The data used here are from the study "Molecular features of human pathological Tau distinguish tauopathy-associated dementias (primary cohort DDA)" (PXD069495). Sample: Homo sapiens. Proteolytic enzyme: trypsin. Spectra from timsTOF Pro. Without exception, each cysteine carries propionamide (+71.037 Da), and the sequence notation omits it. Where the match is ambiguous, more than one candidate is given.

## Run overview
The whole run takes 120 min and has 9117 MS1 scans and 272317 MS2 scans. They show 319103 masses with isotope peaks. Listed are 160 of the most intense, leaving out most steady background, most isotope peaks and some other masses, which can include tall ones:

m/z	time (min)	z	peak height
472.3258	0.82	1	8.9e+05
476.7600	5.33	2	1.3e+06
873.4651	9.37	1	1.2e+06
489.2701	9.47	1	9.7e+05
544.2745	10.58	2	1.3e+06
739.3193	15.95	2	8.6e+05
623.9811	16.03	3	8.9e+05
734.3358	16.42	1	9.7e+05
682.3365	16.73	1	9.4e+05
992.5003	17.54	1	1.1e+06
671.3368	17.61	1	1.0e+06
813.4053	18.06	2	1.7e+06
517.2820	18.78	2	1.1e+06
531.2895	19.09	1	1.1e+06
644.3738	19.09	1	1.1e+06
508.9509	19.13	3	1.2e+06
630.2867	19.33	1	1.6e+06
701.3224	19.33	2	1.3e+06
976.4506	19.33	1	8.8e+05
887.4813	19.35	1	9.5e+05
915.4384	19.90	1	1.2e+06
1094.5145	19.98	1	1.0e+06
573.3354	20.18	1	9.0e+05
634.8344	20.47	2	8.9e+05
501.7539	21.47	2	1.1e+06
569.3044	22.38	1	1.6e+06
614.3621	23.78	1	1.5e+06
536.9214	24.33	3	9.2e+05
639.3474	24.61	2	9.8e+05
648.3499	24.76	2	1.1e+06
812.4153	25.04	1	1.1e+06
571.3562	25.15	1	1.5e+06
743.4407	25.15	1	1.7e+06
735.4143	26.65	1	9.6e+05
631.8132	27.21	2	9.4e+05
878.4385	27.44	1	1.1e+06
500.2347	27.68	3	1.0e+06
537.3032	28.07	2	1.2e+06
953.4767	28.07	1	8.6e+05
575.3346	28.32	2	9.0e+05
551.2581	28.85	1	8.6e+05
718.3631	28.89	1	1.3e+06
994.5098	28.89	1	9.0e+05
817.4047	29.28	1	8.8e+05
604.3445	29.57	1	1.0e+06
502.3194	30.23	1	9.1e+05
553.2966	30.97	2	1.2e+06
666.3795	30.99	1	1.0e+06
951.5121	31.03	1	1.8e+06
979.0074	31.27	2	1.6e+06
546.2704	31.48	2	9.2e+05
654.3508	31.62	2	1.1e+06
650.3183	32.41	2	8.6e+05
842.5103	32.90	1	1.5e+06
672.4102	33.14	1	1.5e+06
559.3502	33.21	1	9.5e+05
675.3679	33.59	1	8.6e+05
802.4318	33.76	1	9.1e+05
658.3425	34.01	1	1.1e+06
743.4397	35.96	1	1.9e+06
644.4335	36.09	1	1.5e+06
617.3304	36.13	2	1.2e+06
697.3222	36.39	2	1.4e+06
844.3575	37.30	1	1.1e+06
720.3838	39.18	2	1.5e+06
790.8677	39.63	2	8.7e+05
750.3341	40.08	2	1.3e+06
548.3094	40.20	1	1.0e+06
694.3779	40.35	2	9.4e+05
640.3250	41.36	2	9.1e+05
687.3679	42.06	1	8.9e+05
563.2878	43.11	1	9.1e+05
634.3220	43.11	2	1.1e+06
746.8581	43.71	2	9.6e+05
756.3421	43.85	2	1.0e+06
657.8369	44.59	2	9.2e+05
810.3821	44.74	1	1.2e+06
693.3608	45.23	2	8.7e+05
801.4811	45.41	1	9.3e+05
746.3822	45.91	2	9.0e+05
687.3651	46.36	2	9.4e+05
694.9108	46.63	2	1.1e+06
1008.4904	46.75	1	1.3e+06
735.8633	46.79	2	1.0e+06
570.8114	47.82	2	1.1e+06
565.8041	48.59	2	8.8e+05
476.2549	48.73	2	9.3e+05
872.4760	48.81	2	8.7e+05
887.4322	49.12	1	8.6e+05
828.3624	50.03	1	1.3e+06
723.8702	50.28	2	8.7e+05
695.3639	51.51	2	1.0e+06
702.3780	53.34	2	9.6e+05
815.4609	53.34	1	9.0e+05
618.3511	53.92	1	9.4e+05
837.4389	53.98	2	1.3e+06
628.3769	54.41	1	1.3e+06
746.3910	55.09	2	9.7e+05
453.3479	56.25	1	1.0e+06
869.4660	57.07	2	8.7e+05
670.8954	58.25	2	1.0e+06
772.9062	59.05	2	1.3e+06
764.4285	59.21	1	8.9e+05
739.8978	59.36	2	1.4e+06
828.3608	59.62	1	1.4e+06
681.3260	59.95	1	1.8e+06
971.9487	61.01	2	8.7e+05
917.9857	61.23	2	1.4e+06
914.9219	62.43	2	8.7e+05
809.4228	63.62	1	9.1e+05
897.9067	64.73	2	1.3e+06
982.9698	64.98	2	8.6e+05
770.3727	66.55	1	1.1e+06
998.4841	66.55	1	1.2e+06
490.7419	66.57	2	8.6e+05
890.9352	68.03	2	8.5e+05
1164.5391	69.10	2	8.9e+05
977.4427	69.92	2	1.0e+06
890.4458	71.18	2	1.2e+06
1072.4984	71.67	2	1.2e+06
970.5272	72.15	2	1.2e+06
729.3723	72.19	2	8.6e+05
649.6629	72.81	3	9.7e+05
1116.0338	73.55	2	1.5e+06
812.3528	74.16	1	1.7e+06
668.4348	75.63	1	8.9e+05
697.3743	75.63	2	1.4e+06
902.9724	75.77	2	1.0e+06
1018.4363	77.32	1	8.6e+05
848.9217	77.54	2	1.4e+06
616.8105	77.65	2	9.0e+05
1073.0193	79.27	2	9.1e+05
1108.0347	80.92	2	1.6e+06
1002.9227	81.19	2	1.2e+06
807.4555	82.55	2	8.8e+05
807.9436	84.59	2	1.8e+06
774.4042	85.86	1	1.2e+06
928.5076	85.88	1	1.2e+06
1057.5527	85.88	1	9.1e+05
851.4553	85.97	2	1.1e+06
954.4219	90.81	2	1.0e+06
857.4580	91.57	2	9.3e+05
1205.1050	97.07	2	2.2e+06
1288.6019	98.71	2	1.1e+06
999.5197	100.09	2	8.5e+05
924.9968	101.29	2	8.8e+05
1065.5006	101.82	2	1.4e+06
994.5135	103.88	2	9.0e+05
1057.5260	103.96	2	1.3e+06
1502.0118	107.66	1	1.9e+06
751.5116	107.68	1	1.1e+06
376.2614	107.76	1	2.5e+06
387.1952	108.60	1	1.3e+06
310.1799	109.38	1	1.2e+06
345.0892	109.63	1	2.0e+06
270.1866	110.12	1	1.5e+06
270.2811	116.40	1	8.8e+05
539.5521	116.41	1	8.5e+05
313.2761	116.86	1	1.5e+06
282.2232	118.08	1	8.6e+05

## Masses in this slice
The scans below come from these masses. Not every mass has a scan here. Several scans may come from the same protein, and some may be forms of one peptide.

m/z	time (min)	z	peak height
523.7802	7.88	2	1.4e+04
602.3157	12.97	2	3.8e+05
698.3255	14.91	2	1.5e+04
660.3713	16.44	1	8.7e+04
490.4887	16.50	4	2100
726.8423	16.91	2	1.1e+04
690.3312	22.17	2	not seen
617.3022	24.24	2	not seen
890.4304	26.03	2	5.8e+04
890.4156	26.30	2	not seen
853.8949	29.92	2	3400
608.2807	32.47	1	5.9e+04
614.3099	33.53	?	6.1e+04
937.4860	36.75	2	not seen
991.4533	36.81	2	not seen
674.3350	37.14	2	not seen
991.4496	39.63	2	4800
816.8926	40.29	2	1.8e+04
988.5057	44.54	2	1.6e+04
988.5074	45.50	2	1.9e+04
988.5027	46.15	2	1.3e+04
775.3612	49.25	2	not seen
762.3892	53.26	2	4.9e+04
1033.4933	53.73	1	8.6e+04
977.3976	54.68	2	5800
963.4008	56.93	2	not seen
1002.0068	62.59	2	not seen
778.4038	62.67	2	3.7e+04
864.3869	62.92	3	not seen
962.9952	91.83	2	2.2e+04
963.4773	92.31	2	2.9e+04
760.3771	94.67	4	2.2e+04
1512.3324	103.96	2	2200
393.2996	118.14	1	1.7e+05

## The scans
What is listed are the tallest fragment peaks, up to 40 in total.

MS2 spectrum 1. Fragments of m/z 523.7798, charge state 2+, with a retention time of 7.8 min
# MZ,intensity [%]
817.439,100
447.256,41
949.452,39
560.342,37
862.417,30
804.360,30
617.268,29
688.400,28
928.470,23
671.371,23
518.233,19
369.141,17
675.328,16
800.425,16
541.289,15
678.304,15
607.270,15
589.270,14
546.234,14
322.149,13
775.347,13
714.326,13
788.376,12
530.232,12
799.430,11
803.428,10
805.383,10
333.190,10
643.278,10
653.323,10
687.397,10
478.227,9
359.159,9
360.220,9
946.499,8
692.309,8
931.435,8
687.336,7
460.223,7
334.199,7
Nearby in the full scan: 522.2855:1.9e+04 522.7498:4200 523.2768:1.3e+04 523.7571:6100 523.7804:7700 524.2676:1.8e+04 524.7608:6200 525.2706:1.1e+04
Interpretation: TQEQISNVK
Confidence: firm
Runners-up: none found
From: Isoform 2 of Nebulette (NEBL, O76041-2)
Assigned peaks: 359.16 [b3], 360.22 [y3], 447.26 [y4], 560.34 [y5], 671.37 [y6-NH3], 687.34 [b6], 688.40 [y6], 799.43 [y7-H2O], 800.43 [y7-NH3], 817.44 [y7], 928.47 [y8-NH3]

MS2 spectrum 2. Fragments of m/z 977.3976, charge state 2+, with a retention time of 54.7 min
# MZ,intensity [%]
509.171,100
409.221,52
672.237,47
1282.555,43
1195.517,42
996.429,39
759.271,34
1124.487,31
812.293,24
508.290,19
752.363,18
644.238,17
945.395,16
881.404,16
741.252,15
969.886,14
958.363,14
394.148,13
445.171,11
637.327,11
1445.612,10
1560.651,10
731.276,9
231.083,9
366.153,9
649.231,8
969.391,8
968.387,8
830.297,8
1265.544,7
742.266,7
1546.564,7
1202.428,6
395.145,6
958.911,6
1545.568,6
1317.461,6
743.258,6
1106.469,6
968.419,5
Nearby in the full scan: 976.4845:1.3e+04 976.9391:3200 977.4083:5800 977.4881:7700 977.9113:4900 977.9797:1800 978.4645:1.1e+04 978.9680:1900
Interpretation: (+27.99)-AMYDYSAQDEDEVSFR
Confidence: good
Runners-up: none found
From: Isoform 2 of Nebulette (NEBL, O76041-2) (or a close relative)
Assigned peaks: 231.08 [b2], 366.15 [a3], 394.15 [b3], 409.22 [y3], 508.29 [y4], 509.17 [b4], 637.33 [y5], 644.24 [a5], 672.24 [b5], 731.28 [a6], 741.25 [b6-H2O], 752.36 [y6], 759.27 [b6], 812.29 [b7-H2O], 830.30 [b7], 881.40 [y7], 958.36 [b8], 968.39 [precursor-H2O++], 996.43 [y8], 1106.47 [y9-H2O], 1124.49 [y9], 1195.52 [y10], 1202.43 [b10], 1265.54 [y11-NH3], 1282.56 [y11], 1317.46 [b11], 1445.61 [y12], 1545.57 [b13], 1546.56 [b13 iso1], 1560.65 [y13]

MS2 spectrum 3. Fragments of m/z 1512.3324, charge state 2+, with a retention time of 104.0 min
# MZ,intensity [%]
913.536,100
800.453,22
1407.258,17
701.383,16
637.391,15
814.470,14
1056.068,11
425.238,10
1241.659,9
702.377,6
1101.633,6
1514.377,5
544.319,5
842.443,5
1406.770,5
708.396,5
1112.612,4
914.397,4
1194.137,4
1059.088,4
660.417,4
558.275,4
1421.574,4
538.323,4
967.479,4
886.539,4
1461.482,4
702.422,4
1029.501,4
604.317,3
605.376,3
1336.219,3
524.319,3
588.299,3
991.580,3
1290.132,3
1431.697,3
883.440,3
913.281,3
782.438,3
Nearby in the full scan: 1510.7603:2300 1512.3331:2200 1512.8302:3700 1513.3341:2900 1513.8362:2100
Interpretation: IVPVDIYIPGCPPTAEALLYGILQLQR
Confidence: tentative
Runners-up: none found
From: NADH dehydrogenase [ubiquinone] iron-sulfur protein 7, mitochondrial (NDUFS7, O75251), if the peptide is right
Assigned peaks: 425.24 [internal PVDI], 544.32 [y4], 588.30 [internal PVDIY], 637.39 [b6], 701.38 [internal PVDIYI], 782.44 [b7-H2O], 800.45 [b7], 913.54 [b8], 1056.07 [y19++], 1112.61 [y20++], 1194.14 [y21++], 1241.66 [b11]

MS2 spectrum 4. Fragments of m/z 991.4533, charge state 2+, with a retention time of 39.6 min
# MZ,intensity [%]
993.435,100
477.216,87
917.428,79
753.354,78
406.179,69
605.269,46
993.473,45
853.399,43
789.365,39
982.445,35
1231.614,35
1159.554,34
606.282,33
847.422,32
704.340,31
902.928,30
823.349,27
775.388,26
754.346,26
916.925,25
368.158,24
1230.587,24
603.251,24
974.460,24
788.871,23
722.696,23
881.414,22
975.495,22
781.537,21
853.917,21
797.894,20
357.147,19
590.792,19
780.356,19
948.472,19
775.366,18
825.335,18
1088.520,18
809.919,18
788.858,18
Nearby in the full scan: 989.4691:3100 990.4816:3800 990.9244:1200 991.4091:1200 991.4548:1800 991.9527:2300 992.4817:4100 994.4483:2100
Interpretation: NPHVQQAAQNAAM(+15.99)GAAQGAM
Confidence: firm
Runners-up: none found
From: Secretory carrier-associated membrane protein 5 (SCAMP5, Q8TAC9)
Assigned peaks: 406.18 [y4], 477.22 [y5], 605.27 [y7], 704.34 [b6], 753.35 [b15++], 775.39 [b7], 780.36 [b16-NH3++], 788.87 [b16++], 823.35 [y9], 881.41 [b18++], 916.93 [b19++], 982.45 [precursor-H2O++], 1088.52 [b10], 1159.55 [b11], 1230.59 [b12]

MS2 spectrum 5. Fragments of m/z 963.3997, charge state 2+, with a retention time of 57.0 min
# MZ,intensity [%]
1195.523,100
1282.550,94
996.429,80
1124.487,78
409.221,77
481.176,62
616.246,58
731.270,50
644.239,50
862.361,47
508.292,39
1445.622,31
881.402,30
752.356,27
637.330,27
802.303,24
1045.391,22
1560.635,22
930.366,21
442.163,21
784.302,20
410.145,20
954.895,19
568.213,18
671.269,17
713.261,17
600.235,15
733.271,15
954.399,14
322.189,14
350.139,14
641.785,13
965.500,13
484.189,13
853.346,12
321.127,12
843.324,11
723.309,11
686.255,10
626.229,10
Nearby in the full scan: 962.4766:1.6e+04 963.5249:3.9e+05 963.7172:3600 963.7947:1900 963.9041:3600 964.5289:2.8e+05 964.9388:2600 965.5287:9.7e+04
Compared with scan 2, this peptide measures about 28.00 Da lighter. The peaks in common include scan 2's y6, y7, y8, y9, y10, y11, y12 and y13. Shifted by that mass: scan 2's b4 to 481.18, b5 to 644.24, b6 to 731.27, b7 to 802.30, b8 to 930.37.
Interpretation: AMYDYSAQDEDEVSFR
Confidence: firm
Runners-up: none found
From: Isoform 2 of Nebulette (NEBL, O76041-2) (or a close relative)
Assigned peaks: 322.19 [y2], 409.22 [y3], 442.16 [internal YDY], 481.18 [b4], 508.29 [y4], 616.25 [a5], 626.23 [b5-H2O], 637.33 [y5], 641.79 [y11++], 644.24 [b5], 713.26 [b6-H2O], 723.31 [y12++], 731.27 [b6], 752.36 [y6], 784.30 [b7-H2O], 802.30 [b7], 853.35 [y14-H2O++], 862.36 [y14++], 881.40 [y7], 930.37 [b8], 954.40 [precursor-H2O++], 954.90 [precursor-NH3++], 996.43 [y8], 1045.39 [b9], 1124.49 [y9], 1195.52 [y10], 1282.55 [y11], 1445.62 [y12], 1560.64 [y13]

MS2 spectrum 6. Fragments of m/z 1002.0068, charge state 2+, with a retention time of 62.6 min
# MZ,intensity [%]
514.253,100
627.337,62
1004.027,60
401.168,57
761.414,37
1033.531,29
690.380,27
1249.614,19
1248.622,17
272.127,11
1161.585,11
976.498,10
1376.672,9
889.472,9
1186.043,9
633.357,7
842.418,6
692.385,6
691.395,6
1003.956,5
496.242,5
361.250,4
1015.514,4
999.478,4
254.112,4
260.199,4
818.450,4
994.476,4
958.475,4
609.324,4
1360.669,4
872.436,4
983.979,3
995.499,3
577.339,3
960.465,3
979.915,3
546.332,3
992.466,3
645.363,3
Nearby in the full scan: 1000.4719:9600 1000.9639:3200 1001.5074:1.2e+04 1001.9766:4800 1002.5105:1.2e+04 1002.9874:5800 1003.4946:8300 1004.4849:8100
Interpretation: (+27.99)-TAAELLQSQGSQAGGSQTLK
Confidence: good
Runners-up: none found
From: Septin-6 (SEPTIN6, Q14141)
Assigned peaks: 254.11 [b3-H2O], 260.20 [y2], 272.13 [b3], 361.25 [y3], 401.17 [b4], 496.24 [b5-H2O], 514.25 [b5], 609.32 [b6-H2O], 627.34 [b6], 633.36 [y6], 690.38 [y7], 761.41 [y8], 842.42 [b8], 872.44 [y9-NH3], 889.47 [y9], 976.50 [y10], 1015.51 [y11-H2O], 1033.53 [y11], 1161.59 [y12], 1248.62 [y13], 1376.67 [y14]

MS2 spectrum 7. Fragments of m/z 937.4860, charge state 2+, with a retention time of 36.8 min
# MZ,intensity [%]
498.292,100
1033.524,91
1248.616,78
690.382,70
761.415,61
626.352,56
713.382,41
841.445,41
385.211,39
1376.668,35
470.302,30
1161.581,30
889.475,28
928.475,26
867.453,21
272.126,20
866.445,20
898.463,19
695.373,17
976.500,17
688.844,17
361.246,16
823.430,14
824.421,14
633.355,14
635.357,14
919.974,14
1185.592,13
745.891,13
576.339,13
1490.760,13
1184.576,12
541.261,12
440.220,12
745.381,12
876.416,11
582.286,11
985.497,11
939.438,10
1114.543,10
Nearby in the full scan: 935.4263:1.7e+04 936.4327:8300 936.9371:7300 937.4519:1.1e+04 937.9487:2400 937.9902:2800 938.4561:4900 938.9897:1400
Against scan 6, the neutral mass is about 129.04 Da lighter. Shared peaks include scan 6's y7, y8, y9, y10, y11, y12, y13 and y14. Moved by the same mass: that scan's b4 to 272.13 (b3 here), b5 to 385.21 (b4 here), b6 to 498.29 (b5 here), b8 to 713.38 (b7 here).
Interpretation: AAELLQSQGSQAGGSQTLK
Confidence: firm
Runners-up: none found
From: Septin-6 (SEPTIN6, Q14141)
Assigned peaks: 272.13 [b3], 361.25 [y3], 385.21 [b4], 498.29 [b5], 576.34 [y5], 626.35 [b6], 633.36 [y6], 688.84 [y14++], 690.38 [y7], 695.37 [b7-H2O], 713.38 [b7], 745.38 [y15++], 761.42 [y8], 823.43 [b8-H2O], 824.42 [b8-NH3], 841.45 [b8], 866.45 [y17++], 889.48 [y9], 898.46 [b9], 928.48 [precursor-H2O++], 976.50 [y10], 985.50 [b10], 1033.52 [y11], 1161.58 [y12], 1184.58 [b12], 1248.62 [y13], 1376.67 [y14]

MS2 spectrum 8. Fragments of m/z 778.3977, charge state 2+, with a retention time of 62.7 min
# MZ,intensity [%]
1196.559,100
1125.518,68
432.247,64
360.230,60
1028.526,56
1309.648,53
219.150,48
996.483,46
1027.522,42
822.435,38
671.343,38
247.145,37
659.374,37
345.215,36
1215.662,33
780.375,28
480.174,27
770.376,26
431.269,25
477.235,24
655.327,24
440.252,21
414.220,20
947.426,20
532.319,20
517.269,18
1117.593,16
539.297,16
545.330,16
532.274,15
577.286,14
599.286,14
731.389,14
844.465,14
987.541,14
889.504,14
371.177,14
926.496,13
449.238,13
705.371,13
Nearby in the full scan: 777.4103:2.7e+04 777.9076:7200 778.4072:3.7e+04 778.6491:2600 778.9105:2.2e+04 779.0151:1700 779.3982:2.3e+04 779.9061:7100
Interpretation: VFLAECYNLSPTK
Confidence: firm
Runners-up: none found
From: NT-3 growth factor receptor (NTRK3, Q16288)
Assigned peaks: 219.15 [a2], 247.15 [b2], 345.22 [y3], 360.23 [b3], 431.27 [b4], 432.25 [y4], 545.33 [y5], 655.33 [y11++], 659.37 [y6], 822.44 [y7], 996.48 [y8], 1125.52 [y9], 1196.56 [y10], 1309.65 [y11]

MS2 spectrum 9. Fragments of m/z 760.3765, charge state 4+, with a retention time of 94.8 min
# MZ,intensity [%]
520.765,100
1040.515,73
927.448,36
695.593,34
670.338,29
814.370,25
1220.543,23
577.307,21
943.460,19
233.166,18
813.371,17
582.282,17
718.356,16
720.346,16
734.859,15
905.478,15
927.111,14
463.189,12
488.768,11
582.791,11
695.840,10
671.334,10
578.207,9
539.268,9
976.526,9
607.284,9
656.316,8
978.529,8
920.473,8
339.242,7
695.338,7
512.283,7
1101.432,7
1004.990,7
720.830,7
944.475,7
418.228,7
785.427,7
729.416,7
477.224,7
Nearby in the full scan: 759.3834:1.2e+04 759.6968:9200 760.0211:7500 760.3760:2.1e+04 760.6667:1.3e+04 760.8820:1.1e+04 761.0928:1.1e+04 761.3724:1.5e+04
Interpretation: FIPLKPCFYQDFEADIPPQHVSM(+15.99)TK
Confidence: good
Runners-up: none found
From: Secretory carrier-associated membrane protein 5 (SCAMP5, Q8TAC9)
Assigned peaks: 233.17 [a2], 339.24 [internal PLK], 418.23 [y4-CH4SO], 488.77 [y9-CH4SO++], 520.77 [y9++], 539.27 [y14+++], 577.31 [y10++], 670.34 [y12++], 695.34 [y23++++], 718.36 [y6], 734.86 [y13++], 943.46 [y8], 976.53 [y9-CH4SO], 1040.52 [y9], 1220.54 [y20++]

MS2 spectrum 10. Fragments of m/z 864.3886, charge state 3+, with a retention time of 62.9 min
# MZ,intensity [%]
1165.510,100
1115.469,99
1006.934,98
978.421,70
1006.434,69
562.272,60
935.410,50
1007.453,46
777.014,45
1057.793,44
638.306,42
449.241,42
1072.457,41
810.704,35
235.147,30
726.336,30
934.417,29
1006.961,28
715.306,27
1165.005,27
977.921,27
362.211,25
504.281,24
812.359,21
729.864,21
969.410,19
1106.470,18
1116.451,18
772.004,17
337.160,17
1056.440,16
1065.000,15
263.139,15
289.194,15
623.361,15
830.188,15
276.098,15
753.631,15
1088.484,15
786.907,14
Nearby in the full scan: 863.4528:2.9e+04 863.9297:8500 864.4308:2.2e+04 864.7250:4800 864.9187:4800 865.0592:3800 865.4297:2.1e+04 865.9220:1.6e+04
Interpretation: YVVSMGSCAN(+0.98)GGGYYHYSYSVVR
Confidence: speculative
Runners-up: none found
From: NADH dehydrogenase [ubiquinone] iron-sulfur protein 7, mitochondrial (NDUFS7, O75251), if the peptide is right
Assigned peaks: 235.15 [a2], 263.14 [b2], 362.21 [b3], 449.24 [b4], 562.27 [b5-H2O], 623.36 [y5], 934.42 [y16++], 969.41 [b9], 977.92 [y17++], 1006.43 [y18++], 1006.93 [y18++ iso1], 1106.47 [y20-H2O++], 1115.47 [y20++], 1165.01 [y21++]

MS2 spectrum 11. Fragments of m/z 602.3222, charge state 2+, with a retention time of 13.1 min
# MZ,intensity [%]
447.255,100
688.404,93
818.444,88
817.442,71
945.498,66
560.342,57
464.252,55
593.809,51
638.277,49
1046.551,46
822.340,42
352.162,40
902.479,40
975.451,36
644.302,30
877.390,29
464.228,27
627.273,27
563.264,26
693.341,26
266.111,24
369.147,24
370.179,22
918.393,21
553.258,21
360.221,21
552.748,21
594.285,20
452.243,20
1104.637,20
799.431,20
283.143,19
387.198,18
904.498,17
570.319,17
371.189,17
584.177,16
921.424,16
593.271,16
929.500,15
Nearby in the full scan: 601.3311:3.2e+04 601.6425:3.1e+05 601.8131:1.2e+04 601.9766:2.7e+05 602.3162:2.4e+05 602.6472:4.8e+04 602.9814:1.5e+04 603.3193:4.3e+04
Relative to scan 1, the neutral mass is about 157.08 Da heavier. Shared peaks include scan 1's y3, y4, y5, y6 and y7.
Interpretation: R(+0.98)TQEQISNVK
Confidence: firm
Runners-up: none found
From: Isoform 2 of Nebulette (NEBL, O76041-2)
Assigned peaks: 360.22 [y3], 370.18 [b3-NH3], 387.20 [b3], 447.26 [y4], 464.25 [y8-H2O++], 560.34 [y5], 593.81 [precursor-NH3++], 627.27 [b5-NH3], 644.30 [b5], 688.40 [y6], 799.43 [y7-H2O], 817.44 [y7], 945.50 [y8], 1046.55 [y9]

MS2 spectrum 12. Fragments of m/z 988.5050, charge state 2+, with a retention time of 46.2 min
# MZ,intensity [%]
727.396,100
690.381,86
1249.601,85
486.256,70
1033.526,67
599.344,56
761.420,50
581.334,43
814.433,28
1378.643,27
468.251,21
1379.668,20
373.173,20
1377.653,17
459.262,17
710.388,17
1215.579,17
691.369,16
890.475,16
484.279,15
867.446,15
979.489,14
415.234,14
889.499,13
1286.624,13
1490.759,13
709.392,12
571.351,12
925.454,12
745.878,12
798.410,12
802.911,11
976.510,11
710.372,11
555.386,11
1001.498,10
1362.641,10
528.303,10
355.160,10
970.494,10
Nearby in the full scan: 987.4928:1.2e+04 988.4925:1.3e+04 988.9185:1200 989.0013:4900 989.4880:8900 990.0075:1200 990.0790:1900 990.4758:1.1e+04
Compared with scan 6, the neutral mass is about 27.00 Da lighter. Shared peaks include that scan's y7, y8, y10 and y11.
Interpretation: TAAELLQSQ(+0.98)GSQAGGSQTLK
Confidence: good
Runners-up: none found
From: Septin-6 (SEPTIN6, Q14141)
Assigned peaks: 355.16 [b4-H2O], 373.17 [b4], 468.25 [b5-H2O], 484.28 [internal ELLQ], 486.26 [b5], 581.33 [b6-H2O], 599.34 [b6], 690.38 [y7], 709.39 [b7-H2O], 710.37 [b7-NH3], 727.40 [b7], 745.88 [y15++], 761.42 [y8], 814.43 [b8], 925.45 [b9-H2O], 976.51 [y10], 979.49 [precursor-H2O++], 1033.53 [y11], 1215.58 [b12], 1249.60 [y13], 1286.62 [b13], 1377.65 [y14], 1490.76 [y15]

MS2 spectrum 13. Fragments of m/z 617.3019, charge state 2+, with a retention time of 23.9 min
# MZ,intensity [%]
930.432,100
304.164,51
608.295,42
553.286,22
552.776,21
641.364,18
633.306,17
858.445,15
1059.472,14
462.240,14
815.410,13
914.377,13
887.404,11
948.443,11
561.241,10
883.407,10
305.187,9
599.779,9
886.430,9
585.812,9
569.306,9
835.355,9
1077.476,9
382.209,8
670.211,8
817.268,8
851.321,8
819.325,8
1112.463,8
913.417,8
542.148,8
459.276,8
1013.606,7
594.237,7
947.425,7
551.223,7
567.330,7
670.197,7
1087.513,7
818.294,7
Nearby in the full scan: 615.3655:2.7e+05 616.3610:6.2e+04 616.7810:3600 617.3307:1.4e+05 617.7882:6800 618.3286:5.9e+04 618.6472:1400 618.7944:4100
Interpretation: ERLELCDER
Confidence: firm
Runners-up: none found
From: Cytochrome b-c1 complex subunit 6, mitochondrial (UQCRH, P07919)
Assigned peaks: 304.16 [y2], 382.21 [b3-NH3], 552.78 [y8++], 608.30 [precursor-H2O++], 641.36 [b5], 815.41 [b6], 835.36 [y6], 913.42 [b7-NH3], 930.43 [b7], 948.44 [y7], 1059.47 [b8], 1087.51 [y8-NH3]

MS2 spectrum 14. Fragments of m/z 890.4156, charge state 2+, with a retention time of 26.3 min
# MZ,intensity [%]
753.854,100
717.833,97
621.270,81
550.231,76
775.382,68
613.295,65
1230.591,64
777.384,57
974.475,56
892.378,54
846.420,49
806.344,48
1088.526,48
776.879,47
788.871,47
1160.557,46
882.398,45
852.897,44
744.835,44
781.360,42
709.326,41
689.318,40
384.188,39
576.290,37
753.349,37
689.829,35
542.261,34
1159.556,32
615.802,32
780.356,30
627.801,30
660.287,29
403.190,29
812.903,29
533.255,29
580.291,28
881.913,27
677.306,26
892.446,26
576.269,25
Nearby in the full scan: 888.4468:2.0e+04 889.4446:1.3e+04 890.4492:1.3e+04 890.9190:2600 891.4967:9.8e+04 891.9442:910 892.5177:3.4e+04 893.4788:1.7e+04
Compared with scan 4, this peptide measures about 202.08 Da lighter. The peaks in common include scan 4's b7, b10, b11, b12, b15++ and b16++. Shifted by that mass: scan 4's y7 to 403.19 (y5 here), y9 to 621.27 (y7 here).
Interpretation: NPHVQQAAQNAAM(+15.99)GAAQG
Confidence: firm
Runners-up: none found
From: Secretory carrier-associated membrane protein 5 (SCAMP5, Q8TAC9)
Assigned peaks: 403.19 [y5], 550.23 [y6], 576.29 [b5], 580.29 [b11++], 615.80 [b12++], 621.27 [y7], 689.32 [b13++], 709.33 [b14-NH3++], 717.83 [b14++], 744.84 [b15-NH3++], 753.35 [b15++], 775.38 [b7], 780.36 [b16-NH3++], 788.87 [b16++], 806.34 [y9], 846.42 [b8], 852.90 [b17++], 881.91 [precursor-NH3++], 974.48 [b9], 1088.53 [b10], 1159.56 [b11], 1160.56 [b11 iso1], 1230.59 [b12]

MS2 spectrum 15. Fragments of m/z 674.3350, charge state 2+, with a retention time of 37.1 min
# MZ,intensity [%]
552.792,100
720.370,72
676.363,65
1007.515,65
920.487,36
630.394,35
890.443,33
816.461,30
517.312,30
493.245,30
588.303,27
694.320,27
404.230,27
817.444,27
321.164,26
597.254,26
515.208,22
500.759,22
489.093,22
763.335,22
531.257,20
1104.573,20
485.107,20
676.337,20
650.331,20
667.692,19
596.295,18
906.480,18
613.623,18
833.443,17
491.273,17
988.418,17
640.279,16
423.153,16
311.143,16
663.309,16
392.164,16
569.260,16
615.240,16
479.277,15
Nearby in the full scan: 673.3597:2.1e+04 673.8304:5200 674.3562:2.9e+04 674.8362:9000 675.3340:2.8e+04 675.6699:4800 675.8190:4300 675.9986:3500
Interpretation: GDAPSSLAASGICK
Confidence: firm
Runners-up: none found
From: GTPase-activating Rap/Ran-GAP domain-like protein 3 (GARNL3, Q5VVW2)
Assigned peaks: 321.16 [y2], 491.27 [y4], 515.21 [b6], 552.79 [y11++], 588.30 [y12++], 720.37 [y7], 833.44 [y8], 920.49 [y9], 1007.52 [y10], 1104.57 [y11]

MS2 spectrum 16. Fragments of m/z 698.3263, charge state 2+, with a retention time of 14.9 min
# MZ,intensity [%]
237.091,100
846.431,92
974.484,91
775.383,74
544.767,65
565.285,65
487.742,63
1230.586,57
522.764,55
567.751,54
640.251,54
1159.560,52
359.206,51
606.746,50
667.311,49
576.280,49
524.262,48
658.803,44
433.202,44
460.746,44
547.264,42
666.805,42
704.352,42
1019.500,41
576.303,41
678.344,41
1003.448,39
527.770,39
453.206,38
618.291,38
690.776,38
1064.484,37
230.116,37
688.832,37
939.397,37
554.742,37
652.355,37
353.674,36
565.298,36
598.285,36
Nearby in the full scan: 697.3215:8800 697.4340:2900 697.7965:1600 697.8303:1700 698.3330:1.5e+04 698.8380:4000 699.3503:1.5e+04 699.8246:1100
Relative to scan 14, the neutral mass is about 384.18 Da lighter. The peaks in common include that scan's b5, b7, b8, b9, b11 and b12. Shifted by that mass: that scan's b10 to 704.35 (b6 here), y7 to 237.09 (y2 here).
Interpretation: NPHVQQAAQNAAM(+15.99)
Confidence: firm
Runners-up: none found
From: Secretory carrier-associated membrane protein 5 (SCAMP5, Q8TAC9)
Assigned peaks: 237.09 [y2], 487.74 [b9++], 544.77 [b10++], 576.28 [b5], 704.35 [b6], 775.38 [b7], 846.43 [b8], 974.48 [b9], 1159.56 [b11], 1230.59 [b12]

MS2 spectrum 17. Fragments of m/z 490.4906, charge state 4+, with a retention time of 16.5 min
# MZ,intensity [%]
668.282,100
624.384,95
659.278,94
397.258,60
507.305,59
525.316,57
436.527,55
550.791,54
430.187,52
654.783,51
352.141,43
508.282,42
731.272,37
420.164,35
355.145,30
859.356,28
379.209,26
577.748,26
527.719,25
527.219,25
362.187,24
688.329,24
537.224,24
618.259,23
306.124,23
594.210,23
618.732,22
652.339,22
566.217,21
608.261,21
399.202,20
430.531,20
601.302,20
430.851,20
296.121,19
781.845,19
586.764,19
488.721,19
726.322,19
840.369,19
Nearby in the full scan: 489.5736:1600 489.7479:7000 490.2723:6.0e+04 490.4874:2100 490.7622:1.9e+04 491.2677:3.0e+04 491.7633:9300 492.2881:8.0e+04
Interpretation: (-17.03)-QGHNCHKPDTYVQHIK
Confidence: firm
Runners-up: none found
From: NT-3 growth factor receptor (NTRK3, Q16288)
Assigned peaks: 306.12 [b3], 379.21 [internal QHI], 397.26 [y3], 420.16 [b4], 430.19 [b7++], 507.31 [y4-H2O], 525.32 [y4], 527.22 [b9-H2O++], 527.72 [b9-H2O++ iso1], 550.79 [y9++], 566.22 [a5], 577.75 [b10-H2O++], 594.21 [b5], 624.38 [y5], 659.28 [b11-H2O++], 668.28 [b11++], 731.27 [b6], 781.85 [b13++]

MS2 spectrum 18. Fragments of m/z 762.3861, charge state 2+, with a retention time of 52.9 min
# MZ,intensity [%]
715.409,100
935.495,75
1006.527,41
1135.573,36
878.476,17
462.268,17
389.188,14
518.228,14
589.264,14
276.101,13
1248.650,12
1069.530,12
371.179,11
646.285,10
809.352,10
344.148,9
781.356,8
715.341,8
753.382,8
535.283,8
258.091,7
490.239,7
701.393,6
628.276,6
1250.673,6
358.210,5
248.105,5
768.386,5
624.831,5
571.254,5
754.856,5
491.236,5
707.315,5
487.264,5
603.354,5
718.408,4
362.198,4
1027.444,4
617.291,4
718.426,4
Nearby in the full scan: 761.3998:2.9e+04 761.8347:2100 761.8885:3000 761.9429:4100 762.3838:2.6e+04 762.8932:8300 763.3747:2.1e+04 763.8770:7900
Interpretation: CTIEAGYPGVLSSR
Confidence: firm
Runners-up: none found
From: Retinaldehyde-binding protein 1 (RLBP1, P12271)
Assigned peaks: 248.11 [a2], 258.09 [b2-H2O], 276.10 [b2], 358.21 [y7++], 371.18 [b3-H2O], 389.19 [b3], 462.27 [y4], 518.23 [b4], 571.25 [b5-H2O], 589.26 [b5], 624.83 [y12++], 628.28 [b6-H2O], 646.29 [b6], 715.41 [y7], 753.38 [precursor-H2O++], 781.36 [a7], 809.35 [b7], 878.48 [y8], 935.50 [y9], 1006.53 [y10], 1135.57 [y11], 1248.65 [y12]

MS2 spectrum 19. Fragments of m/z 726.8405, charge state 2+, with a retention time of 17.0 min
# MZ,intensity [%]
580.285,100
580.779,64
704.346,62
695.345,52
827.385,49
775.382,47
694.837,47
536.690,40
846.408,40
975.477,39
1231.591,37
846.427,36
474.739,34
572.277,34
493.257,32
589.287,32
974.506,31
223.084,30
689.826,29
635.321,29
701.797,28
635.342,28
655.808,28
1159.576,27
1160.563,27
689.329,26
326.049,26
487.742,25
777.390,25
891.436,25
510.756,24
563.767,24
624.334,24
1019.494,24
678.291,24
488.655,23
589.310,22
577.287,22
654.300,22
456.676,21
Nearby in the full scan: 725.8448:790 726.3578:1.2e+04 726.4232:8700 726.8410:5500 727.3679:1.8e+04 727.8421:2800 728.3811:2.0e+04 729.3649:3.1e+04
Against scan 16, this peptide measures about 57.03 Da heavier. Shared peaks include that scan's b6, b7, b8, b9++ and b11.
Interpretation: NPHVQQAAQNAAM(+15.99)G
Confidence: fair
Runners-up: none found
From: Secretory carrier-associated membrane protein 5 (SCAMP5, Q8TAC9), if the peptide is right
Assigned peaks: 487.74 [b9++], 493.26 [internal HVQQ], 580.29 [b11++], 678.29 [y7], 689.33 [b13++], 689.83 [b13++ iso1], 694.84 [precursor-CH4SO++], 695.35 [precursor-CH4SO++ iso1], 704.35 [b6], 775.38 [b7], 846.43 [b8], 1159.58 [b11]

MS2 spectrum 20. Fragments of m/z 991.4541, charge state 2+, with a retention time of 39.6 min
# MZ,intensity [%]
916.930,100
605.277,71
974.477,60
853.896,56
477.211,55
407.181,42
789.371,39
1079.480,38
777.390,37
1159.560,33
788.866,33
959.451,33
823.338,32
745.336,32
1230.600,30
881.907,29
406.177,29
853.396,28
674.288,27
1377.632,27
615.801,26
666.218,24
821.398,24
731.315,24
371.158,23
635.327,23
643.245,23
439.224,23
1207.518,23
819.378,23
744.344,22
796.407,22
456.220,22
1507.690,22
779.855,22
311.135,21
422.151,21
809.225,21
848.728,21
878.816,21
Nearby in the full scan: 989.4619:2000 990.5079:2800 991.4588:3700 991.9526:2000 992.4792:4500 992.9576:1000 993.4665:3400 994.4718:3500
Same precursor as scan 4 and at about the same time. Shared peaks include that scan's b11, b12, b16++, b19++, y4, y5, y7 and y9.
Interpretation: NPHVQQAAQNAAM(+15.99)GAAQGAM
Confidence: good
Runners-up: none found
From: Secretory carrier-associated membrane protein 5 (SCAMP5, Q8TAC9)
Assigned peaks: 406.18 [y4], 477.21 [y5], 605.28 [y7], 615.80 [b12++], 744.34 [b15-H2O++], 779.86 [b16-H2O++], 788.87 [b16++], 789.37 [b16++ iso1], 823.34 [y9], 916.93 [b19++], 959.45 [precursor-CH4SO++], 974.48 [b9], 1159.56 [b11], 1207.52 [y13], 1230.60 [b12], 1377.63 [b13]

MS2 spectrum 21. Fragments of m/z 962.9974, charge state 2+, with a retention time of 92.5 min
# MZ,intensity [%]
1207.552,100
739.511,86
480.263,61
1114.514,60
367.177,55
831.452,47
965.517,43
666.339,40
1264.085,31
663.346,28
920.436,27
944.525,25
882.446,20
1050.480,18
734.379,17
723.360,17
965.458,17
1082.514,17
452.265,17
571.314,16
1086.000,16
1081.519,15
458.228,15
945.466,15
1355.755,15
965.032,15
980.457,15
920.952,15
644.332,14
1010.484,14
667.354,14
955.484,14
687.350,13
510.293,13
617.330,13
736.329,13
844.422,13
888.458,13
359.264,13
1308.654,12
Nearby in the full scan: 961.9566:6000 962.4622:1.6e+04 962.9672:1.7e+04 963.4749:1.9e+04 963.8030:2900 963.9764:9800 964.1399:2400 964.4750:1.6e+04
Interpretation: LGFADLNLAEFAGSGSTVR
Confidence: good
Runners-up: none found
From: Early estrogen-induced gene 1 protein (EEIG1, Q5T9C2)
Assigned peaks: 617.33 [b6], 663.35 [y7], 734.38 [y8], 1010.48 [y10], 1081.52 [y11], 1082.51 [y11 iso1], 1308.65 [y13]
Probably mixed in: LAM(+15.99)QEFMILPVGAANFR, 2+, precursor 962.49. Ions: 736.33 [b6], 831.45 [y8], 944.53 [y9], 980.46 [b8]

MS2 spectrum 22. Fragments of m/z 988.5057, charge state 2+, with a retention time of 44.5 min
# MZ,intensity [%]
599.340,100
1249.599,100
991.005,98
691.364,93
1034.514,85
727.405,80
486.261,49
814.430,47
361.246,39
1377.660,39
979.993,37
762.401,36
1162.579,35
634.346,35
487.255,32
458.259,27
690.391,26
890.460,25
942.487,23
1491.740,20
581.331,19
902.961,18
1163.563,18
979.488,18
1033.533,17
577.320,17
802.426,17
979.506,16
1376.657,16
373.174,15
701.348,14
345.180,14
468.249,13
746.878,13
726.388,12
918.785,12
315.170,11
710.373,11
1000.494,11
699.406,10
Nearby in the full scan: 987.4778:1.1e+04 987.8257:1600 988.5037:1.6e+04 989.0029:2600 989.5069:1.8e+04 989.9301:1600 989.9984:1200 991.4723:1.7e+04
Same precursor as scan 12, but 2 min earlier. A modification may sit on another residue here, which would move the fragments between the two sites. The peaks in common include scan 12's b4, b5, b6, b7, b8, y13 and y14.
Interpretation: TAAELLQSQGSQAGGSQ(+0.98)TLK
Confidence: good
Runners-up: none found
From: Septin-6 (SEPTIN6, Q14141)
Assigned peaks: 345.18 [a4], 361.25 [y3], 373.17 [b4], 458.26 [a5], 468.25 [b5-H2O], 486.26 [b5], 577.32 [y5], 581.33 [b6-H2O], 599.34 [b6], 634.35 [y6], 691.36 [y7], 699.41 [a7], 710.37 [b7-NH3], 727.41 [b7], 762.40 [y8], 802.43 [y16++], 814.43 [b8], 890.46 [y9], 942.49 [b9], 979.49 [precursor-H2O++], 979.99 [precursor-NH3++], 1034.51 [y11], 1162.58 [y12], 1249.60 [y13], 1377.66 [y14]

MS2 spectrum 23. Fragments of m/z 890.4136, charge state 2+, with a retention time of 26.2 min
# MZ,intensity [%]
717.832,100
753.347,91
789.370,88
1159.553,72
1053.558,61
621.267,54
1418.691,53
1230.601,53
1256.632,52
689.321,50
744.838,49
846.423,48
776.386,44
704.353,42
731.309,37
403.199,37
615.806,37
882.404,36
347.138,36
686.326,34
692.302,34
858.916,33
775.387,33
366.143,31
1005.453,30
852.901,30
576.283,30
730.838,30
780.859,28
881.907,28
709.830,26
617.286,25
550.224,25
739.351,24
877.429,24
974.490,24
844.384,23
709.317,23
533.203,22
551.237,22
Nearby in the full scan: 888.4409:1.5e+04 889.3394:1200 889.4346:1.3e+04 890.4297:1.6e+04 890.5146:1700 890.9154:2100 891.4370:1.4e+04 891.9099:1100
Same precursor as scan 14 and at about the same time. Shared peaks include that scan's b12++, b13++, b14++, b15++, b17++, y5, y6 and y7.
Interpretation: NPHVQQAAQNAAM(+15.99)GAAQG
Confidence: firm
Runners-up: none found
From: Secretory carrier-associated membrane protein 5 (SCAMP5, Q8TAC9)
Assigned peaks: 347.14 [internal AAM(+15.99)G], 403.20 [y5], 533.20 [y6-NH3], 550.22 [y6], 576.28 [b5], 615.81 [b12++], 621.27 [y7], 686.33 [b6-H2O], 689.32 [b13++], 692.30 [y8], 704.35 [b6], 709.32 [b14-NH3++], 717.83 [b14++], 744.84 [b15-NH3++], 753.35 [b15++], 775.39 [b7], 844.38 [b17-NH3++], 846.42 [b8], 852.90 [b17++], 881.91 [precursor-NH3++], 882.40 [precursor-NH3++ iso1], 974.49 [b9], 1005.45 [y11], 1159.55 [b11], 1230.60 [b12]

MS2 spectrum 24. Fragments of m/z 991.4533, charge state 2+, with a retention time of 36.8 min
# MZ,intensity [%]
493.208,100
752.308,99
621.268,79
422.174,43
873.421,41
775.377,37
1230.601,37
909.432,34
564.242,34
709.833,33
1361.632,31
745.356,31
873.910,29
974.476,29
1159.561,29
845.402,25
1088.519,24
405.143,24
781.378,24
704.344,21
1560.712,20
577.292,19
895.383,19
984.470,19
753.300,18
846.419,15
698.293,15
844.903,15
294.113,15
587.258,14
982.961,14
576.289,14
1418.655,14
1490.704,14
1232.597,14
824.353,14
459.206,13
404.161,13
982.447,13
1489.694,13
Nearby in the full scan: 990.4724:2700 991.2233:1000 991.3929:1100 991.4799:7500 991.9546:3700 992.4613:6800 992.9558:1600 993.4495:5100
Same precursor as scan 4, but 3 min earlier. A modification may sit on another residue here, which would move the fragments between the two sites. Recurring here: scan 4's b6, b7, b10, b11 and b12.
Interpretation: NPHVQQAAQNAAMGAAQGAM(+15.99)
Confidence: firm
Runners-up: none found
From: Secretory carrier-associated membrane protein 5 (SCAMP5, Q8TAC9)
Assigned peaks: 294.11 [y3], 404.16 [y4-H2O], 405.14 [y4-NH3], 422.17 [y4], 493.21 [y5], 564.24 [y6], 576.29 [b5], 621.27 [y7], 704.34 [b6], 709.83 [b14++], 745.36 [b15++], 752.31 [y8], 775.38 [b7], 844.90 [b17++], 845.40 [b17++ iso1], 846.42 [b8], 873.42 [b18++], 974.48 [b9], 982.45 [precursor-H2O++], 1088.52 [b10], 1159.56 [b11], 1230.60 [b12], 1361.63 [b13], 1418.66 [b14], 1489.69 [b15], 1490.70 [b15 iso1], 1560.71 [b16]

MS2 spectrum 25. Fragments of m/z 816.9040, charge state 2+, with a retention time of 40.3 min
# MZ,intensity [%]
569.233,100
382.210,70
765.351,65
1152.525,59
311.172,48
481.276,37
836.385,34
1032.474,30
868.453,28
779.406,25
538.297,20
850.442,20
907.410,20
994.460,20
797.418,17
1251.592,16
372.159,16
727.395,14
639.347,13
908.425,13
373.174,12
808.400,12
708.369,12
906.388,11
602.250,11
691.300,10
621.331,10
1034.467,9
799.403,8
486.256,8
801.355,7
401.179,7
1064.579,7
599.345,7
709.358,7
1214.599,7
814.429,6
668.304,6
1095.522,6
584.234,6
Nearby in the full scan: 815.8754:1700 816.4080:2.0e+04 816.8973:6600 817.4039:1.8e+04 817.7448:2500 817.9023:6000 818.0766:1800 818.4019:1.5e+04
Compared with scan 12, the neutral mass is about 343.20 Da lighter. Recurring here: scan 12's b4, b5, b6, b7 and b8. Shifted by that mass: that scan's y13 to 906.39 (y10 here).
Interpretation: TAAELLQSQGSQAGGSQ
Confidence: good
Runners-up: none found
From: Septin-6 (SEPTIN6, Q14141)
Assigned peaks: 373.17 [b4], 401.18 [y5-H2O], 486.26 [b5], 599.35 [b6], 691.30 [y8], 727.40 [b7], 801.36 [y9-H2O], 814.43 [b8], 906.39 [y10], 1214.60 [b12]

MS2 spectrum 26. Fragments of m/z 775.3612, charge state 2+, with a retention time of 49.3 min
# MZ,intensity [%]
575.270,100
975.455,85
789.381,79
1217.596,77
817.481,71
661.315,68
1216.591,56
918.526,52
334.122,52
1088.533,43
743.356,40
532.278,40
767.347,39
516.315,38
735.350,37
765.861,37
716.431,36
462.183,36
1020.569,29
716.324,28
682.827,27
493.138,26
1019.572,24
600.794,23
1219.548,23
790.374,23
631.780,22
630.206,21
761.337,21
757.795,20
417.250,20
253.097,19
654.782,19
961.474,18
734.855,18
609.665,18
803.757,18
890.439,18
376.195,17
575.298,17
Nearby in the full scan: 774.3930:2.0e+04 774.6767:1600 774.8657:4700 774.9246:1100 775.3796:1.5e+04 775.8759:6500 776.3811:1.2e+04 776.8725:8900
Interpretation: WM(+15.99)QLWQEQGEAK
Confidence: firm
Runners-up: none found
From: NT-3 growth factor receptor (NTRK3, Q16288)
Assigned peaks: 334.12 [b2], 462.18 [b3], 532.28 [y5], 575.27 [b4], 661.32 [y6], 743.36 [precursor-CH4SO++], 761.34 [b5], 789.38 [y7], 975.46 [y8], 1088.53 [y9], 1216.59 [y10], 1217.60 [y10 iso1]

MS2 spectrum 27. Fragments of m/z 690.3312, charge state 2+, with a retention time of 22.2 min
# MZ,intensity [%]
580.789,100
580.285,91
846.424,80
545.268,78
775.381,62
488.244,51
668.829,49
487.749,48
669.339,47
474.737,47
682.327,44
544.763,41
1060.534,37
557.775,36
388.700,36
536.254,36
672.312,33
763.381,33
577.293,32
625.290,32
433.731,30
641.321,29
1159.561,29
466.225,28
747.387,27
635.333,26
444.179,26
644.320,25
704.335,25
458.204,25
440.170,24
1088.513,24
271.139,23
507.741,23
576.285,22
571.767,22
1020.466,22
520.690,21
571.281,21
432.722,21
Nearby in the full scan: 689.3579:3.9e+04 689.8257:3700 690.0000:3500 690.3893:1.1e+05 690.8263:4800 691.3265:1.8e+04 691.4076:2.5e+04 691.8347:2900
Relative to scan 16, this peptide measures about 15.99 Da lighter. The peaks in common include that scan's b5, b6, b7, b8, b9++, b10++ and b11.
Interpretation: NPHVQQAAQNAAM
Confidence: firm
Runners-up: none found
From: Secretory carrier-associated membrane protein 5 (SCAMP5, Q8TAC9)
Assigned peaks: 271.14 [internal QAA], 487.75 [b9++], 536.25 [b10-NH3++], 544.76 [b10++], 571.28 [b11-H2O++], 571.77 [b11-NH3++], 576.29 [b5], 580.29 [b11++], 580.79 [b11++ iso1], 704.34 [b6], 747.39 [a7], 775.38 [b7], 846.42 [b8], 1088.51 [b10], 1159.56 [b11]

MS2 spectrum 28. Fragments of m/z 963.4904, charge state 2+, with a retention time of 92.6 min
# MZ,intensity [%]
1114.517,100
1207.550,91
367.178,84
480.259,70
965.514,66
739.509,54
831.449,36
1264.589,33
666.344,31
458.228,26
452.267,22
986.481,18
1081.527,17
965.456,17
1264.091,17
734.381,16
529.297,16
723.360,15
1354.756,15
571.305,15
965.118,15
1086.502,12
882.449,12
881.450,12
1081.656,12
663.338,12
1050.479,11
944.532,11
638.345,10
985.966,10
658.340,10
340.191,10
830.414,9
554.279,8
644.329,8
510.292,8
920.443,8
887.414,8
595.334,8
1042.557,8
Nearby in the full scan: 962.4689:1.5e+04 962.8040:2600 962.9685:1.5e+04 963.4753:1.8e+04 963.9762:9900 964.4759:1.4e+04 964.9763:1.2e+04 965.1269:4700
Interpretation: LGFADLN(+0.98)LAEFAGSGSTVR
Confidence: speculative
Runners-up: LGFADLNLAEFAGSGSTVR picked at isotope +1 (speculative)
Either deamidation, or the instrument picked a heavier isotope.
From: Early estrogen-induced gene 1 protein (EEIG1, Q5T9C2), if the peptide is right
Assigned peaks, assuming the first: 663.34 [y7], 734.38 [y8], 881.45 [y9], 882.45 [y9 iso1], 1081.53 [y11]

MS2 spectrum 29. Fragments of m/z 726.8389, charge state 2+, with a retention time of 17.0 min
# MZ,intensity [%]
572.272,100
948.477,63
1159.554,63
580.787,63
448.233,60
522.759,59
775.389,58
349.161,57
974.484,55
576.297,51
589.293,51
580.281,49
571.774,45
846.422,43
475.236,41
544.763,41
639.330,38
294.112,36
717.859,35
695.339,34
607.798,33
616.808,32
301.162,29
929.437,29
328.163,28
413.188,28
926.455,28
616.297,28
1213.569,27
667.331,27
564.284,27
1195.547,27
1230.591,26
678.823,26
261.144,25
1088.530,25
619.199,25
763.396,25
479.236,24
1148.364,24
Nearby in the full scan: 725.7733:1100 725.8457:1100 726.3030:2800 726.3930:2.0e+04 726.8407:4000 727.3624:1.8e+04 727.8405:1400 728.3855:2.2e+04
Against scan 16, the neutral mass is about 57.03 Da heavier. Recurring here: that scan's b7, b8, b9, b10++, b11 and b12. Moved by the same mass: scan 16's y2 to 294.11 (y3 here).
Interpretation: NPHVQQAAQNAAM(+15.99)G
Confidence: firm
Runners-up: none found
From: Secretory carrier-associated membrane protein 5 (SCAMP5, Q8TAC9)
Assigned peaks: 294.11 [y3], 328.16 [internal QQA], 349.16 [b3], 448.23 [b4], 479.24 [b9-NH3++], 544.76 [b10++], 571.77 [b11-NH3++], 576.30 [b5], 580.28 [b11++], 580.79 [b11++ iso1], 775.39 [b7], 846.42 [b8], 974.48 [b9], 1088.53 [b10], 1159.55 [b11], 1213.57 [b12-NH3], 1230.59 [b12]

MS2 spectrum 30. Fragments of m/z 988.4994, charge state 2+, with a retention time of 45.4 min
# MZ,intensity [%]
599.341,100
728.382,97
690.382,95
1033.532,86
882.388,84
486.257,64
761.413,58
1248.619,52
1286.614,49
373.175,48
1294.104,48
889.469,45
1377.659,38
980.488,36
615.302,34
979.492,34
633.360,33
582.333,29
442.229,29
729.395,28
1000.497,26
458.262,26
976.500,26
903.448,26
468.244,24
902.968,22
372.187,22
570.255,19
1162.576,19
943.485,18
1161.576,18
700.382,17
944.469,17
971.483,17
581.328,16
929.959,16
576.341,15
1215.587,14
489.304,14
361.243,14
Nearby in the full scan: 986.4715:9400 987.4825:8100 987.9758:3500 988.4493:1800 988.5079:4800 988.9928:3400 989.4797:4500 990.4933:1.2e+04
Same precursor as scan 12. A modification may sit on another residue here, which would move the fragments between the two sites. Recurring here: scan 12's b6, b12, b13, y7, y8, y10, y11 and y14.
Interpretation: TAAELLQ(+0.98)SQGSQAGGSQTLK
Confidence: firm
Runners-up: none found
From: Septin-6 (SEPTIN6, Q14141)
Assigned peaks: 361.24 [y3], 373.18 [b4], 458.26 [a5], 468.24 [b5-H2O], 486.26 [b5], 489.30 [y4], 576.34 [y5], 581.33 [b6-H2O], 599.34 [b6], 633.36 [y6], 690.38 [y7], 728.38 [b7], 761.41 [y8], 889.47 [y9], 943.49 [b9], 976.50 [y10], 979.49 [precursor-H2O++], 1000.50 [b10], 1033.53 [y11], 1161.58 [y12], 1162.58 [y12 iso1], 1215.59 [b12], 1248.62 [y13], 1286.61 [b13], 1377.66 [y14]

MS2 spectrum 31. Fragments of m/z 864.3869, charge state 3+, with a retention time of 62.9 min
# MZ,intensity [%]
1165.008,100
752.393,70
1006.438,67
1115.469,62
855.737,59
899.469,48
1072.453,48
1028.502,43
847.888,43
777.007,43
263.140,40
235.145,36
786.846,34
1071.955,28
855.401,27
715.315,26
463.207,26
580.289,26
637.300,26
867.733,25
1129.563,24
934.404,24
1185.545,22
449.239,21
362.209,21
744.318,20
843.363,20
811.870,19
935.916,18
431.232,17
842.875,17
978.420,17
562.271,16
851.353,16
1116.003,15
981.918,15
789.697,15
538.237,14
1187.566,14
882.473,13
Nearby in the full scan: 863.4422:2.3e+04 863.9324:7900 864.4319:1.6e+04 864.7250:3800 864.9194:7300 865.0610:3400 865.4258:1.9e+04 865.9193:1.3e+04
Interpretation: YVVSMGSCAN(+0.98)GGGYYHYSYSVVR
Confidence: fair
Runners-up: none found
From: NADH dehydrogenase [ubiquinone] iron-sulfur protein 7, mitochondrial (NDUFS7, O75251), if the peptide is right
Assigned peaks: 235.15 [a2], 263.14 [b2], 362.21 [b3], 431.23 [b4-H2O], 449.24 [b4], 562.27 [b5-H2O], 580.29 [b5], 637.30 [b6], 777.01 [y21+++], 811.87 [y14++], 851.35 [b16-NH3++], 934.40 [y16++], 1006.44 [y18++], 1071.96 [y19++], 1072.45 [y19++ iso1], 1115.47 [y20++], 1165.01 [y21++]

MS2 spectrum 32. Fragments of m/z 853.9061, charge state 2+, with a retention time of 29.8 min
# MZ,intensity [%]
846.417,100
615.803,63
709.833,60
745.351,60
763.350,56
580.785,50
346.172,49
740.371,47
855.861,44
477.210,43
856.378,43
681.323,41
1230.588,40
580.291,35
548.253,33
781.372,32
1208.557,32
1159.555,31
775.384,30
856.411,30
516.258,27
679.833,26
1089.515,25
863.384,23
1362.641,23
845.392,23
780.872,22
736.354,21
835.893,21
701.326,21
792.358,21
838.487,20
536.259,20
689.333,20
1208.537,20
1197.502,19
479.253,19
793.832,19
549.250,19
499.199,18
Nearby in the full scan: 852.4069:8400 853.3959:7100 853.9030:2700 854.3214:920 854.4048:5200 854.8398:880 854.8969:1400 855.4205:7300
Against scan 27, this peptide measures about 327.15 Da heavier. The peaks in common include scan 27's b7, b8, b11 and b11++.
Interpretation: NPHVQQAAQNAAMGAAQ
Confidence: firm
Runners-up: none found
From: Secretory carrier-associated membrane protein 5 (SCAMP5, Q8TAC9)
Assigned peaks: 346.17 [y4], 477.21 [y5], 548.25 [y6], 580.29 [b11++], 615.80 [b12++], 681.32 [b13++], 701.33 [b14-NH3++], 709.83 [b14++], 736.35 [b15-H2O++], 745.35 [b15++], 775.38 [b7], 780.87 [b16++], 781.37 [b16++ iso1], 845.39 [precursor-NH3++], 846.42 [b8], 1159.56 [b11], 1230.59 [b12]

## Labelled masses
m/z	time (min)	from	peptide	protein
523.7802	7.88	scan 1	TQEQISNVK	NEBL
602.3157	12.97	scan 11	R(+0.98)TQEQISNVK	NEBL
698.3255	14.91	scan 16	NPHVQQAAQNAAM(+15.99)	SCAMP5
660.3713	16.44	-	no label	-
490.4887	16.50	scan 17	(-17.03)-QGHNCHKPDTYVQHIK	NTRK3
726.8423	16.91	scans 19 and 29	NPHVQQAAQNAAM(+15.99)G	SCAMP5
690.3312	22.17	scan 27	NPHVQQAAQNAAM	SCAMP5
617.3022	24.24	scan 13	ERLELCDER	UQCRH
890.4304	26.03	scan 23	NPHVQQAAQNAAM(+15.99)GAAQG	SCAMP5
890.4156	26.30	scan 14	NPHVQQAAQNAAM(+15.99)GAAQG	SCAMP5
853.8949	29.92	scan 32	NPHVQQAAQNAAMGAAQ	SCAMP5
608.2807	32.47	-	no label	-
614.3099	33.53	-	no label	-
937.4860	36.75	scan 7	AAELLQSQGSQAGGSQTLK	SEPTIN6
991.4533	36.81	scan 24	NPHVQQAAQNAAMGAAQGAM(+15.99)	SCAMP5
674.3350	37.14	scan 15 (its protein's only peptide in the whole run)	GDAPSSLAASGICK	GARNL3 (rests on one peptide)
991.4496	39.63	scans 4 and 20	NPHVQQAAQNAAM(+15.99)GAAQGAM	SCAMP5
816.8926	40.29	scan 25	TAAELLQSQGSQAGGSQ	SEPTIN6
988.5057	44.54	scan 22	TAAELLQSQGSQAGGSQ(+0.98)TLK	SEPTIN6
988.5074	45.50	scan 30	TAAELLQ(+0.98)SQGSQAGGSQTLK	SEPTIN6
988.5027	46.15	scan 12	TAAELLQSQ(+0.98)GSQAGGSQTLK	SEPTIN6
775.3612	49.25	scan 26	WM(+15.99)QLWQEQGEAK	NTRK3
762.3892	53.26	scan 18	CTIEAGYPGVLSSR	RLBP1
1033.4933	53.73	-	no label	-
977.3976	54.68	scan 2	(+27.99)-AMYDYSAQDEDEVSFR	NEBL (or a close relative)
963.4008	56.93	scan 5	AMYDYSAQDEDEVSFR	NEBL (or a close relative)
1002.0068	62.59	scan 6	(+27.99)-TAAELLQSQGSQAGGSQTLK	SEPTIN6
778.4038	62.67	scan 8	VFLAECYNLSPTK	NTRK3
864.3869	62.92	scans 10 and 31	YVVSMGSCAN(+0.98)GGGYYHYSYSVVR (uncertain)	NDUFS7, if the peptide is right
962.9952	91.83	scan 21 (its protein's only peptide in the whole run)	LGFADLNLAEFAGSGSTVR	EEIG1 (rests on one peptide)
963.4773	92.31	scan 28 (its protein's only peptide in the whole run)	LGFADLN(+0.98)LAEFAGSGSTVR (only a guess)	EEIG1, if the peptide is right (rests on one peptide)
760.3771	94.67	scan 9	FIPLKPCFYQDFEADIPPQHVSM(+15.99)TK	SCAMP5
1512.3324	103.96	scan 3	IVPVDIYIPGCPPTAEALLYGILQLQR (uncertain)	NDUFS7, if the peptide is right
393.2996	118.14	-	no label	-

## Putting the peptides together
- Scans 1, 2, 5 and 11: 3 peptides of Isoform 2 of Nebulette (NEBL, O76041-2). These scans cover residues 112-121 and 217-232 of its 270 residues. 1 of the peptides could also come from a close relative.
- Scans 4, 9, 14, 16, 20, 23, 24, 27, 29 and 32: 6 peptides of Secretory carrier-associated membrane protein 5 (SCAMP5, Q8TAC9). These scans cover residues 14-38 and 197-216 of its 235 residues. Scan 19 may belong here too.
- Scans 6, 7, 12, 22, 25 and 30: 3 peptides of Septin-6 (SEPTIN6, Q14141). These scans cover residues 401-420 of its 434 residues.
- Scans 8, 17 and 26: 3 peptides of NT-3 growth factor receptor (NTRK3, Q16288). These scans cover residues 170-181, 519-534 and 552-564 of its 839 residues.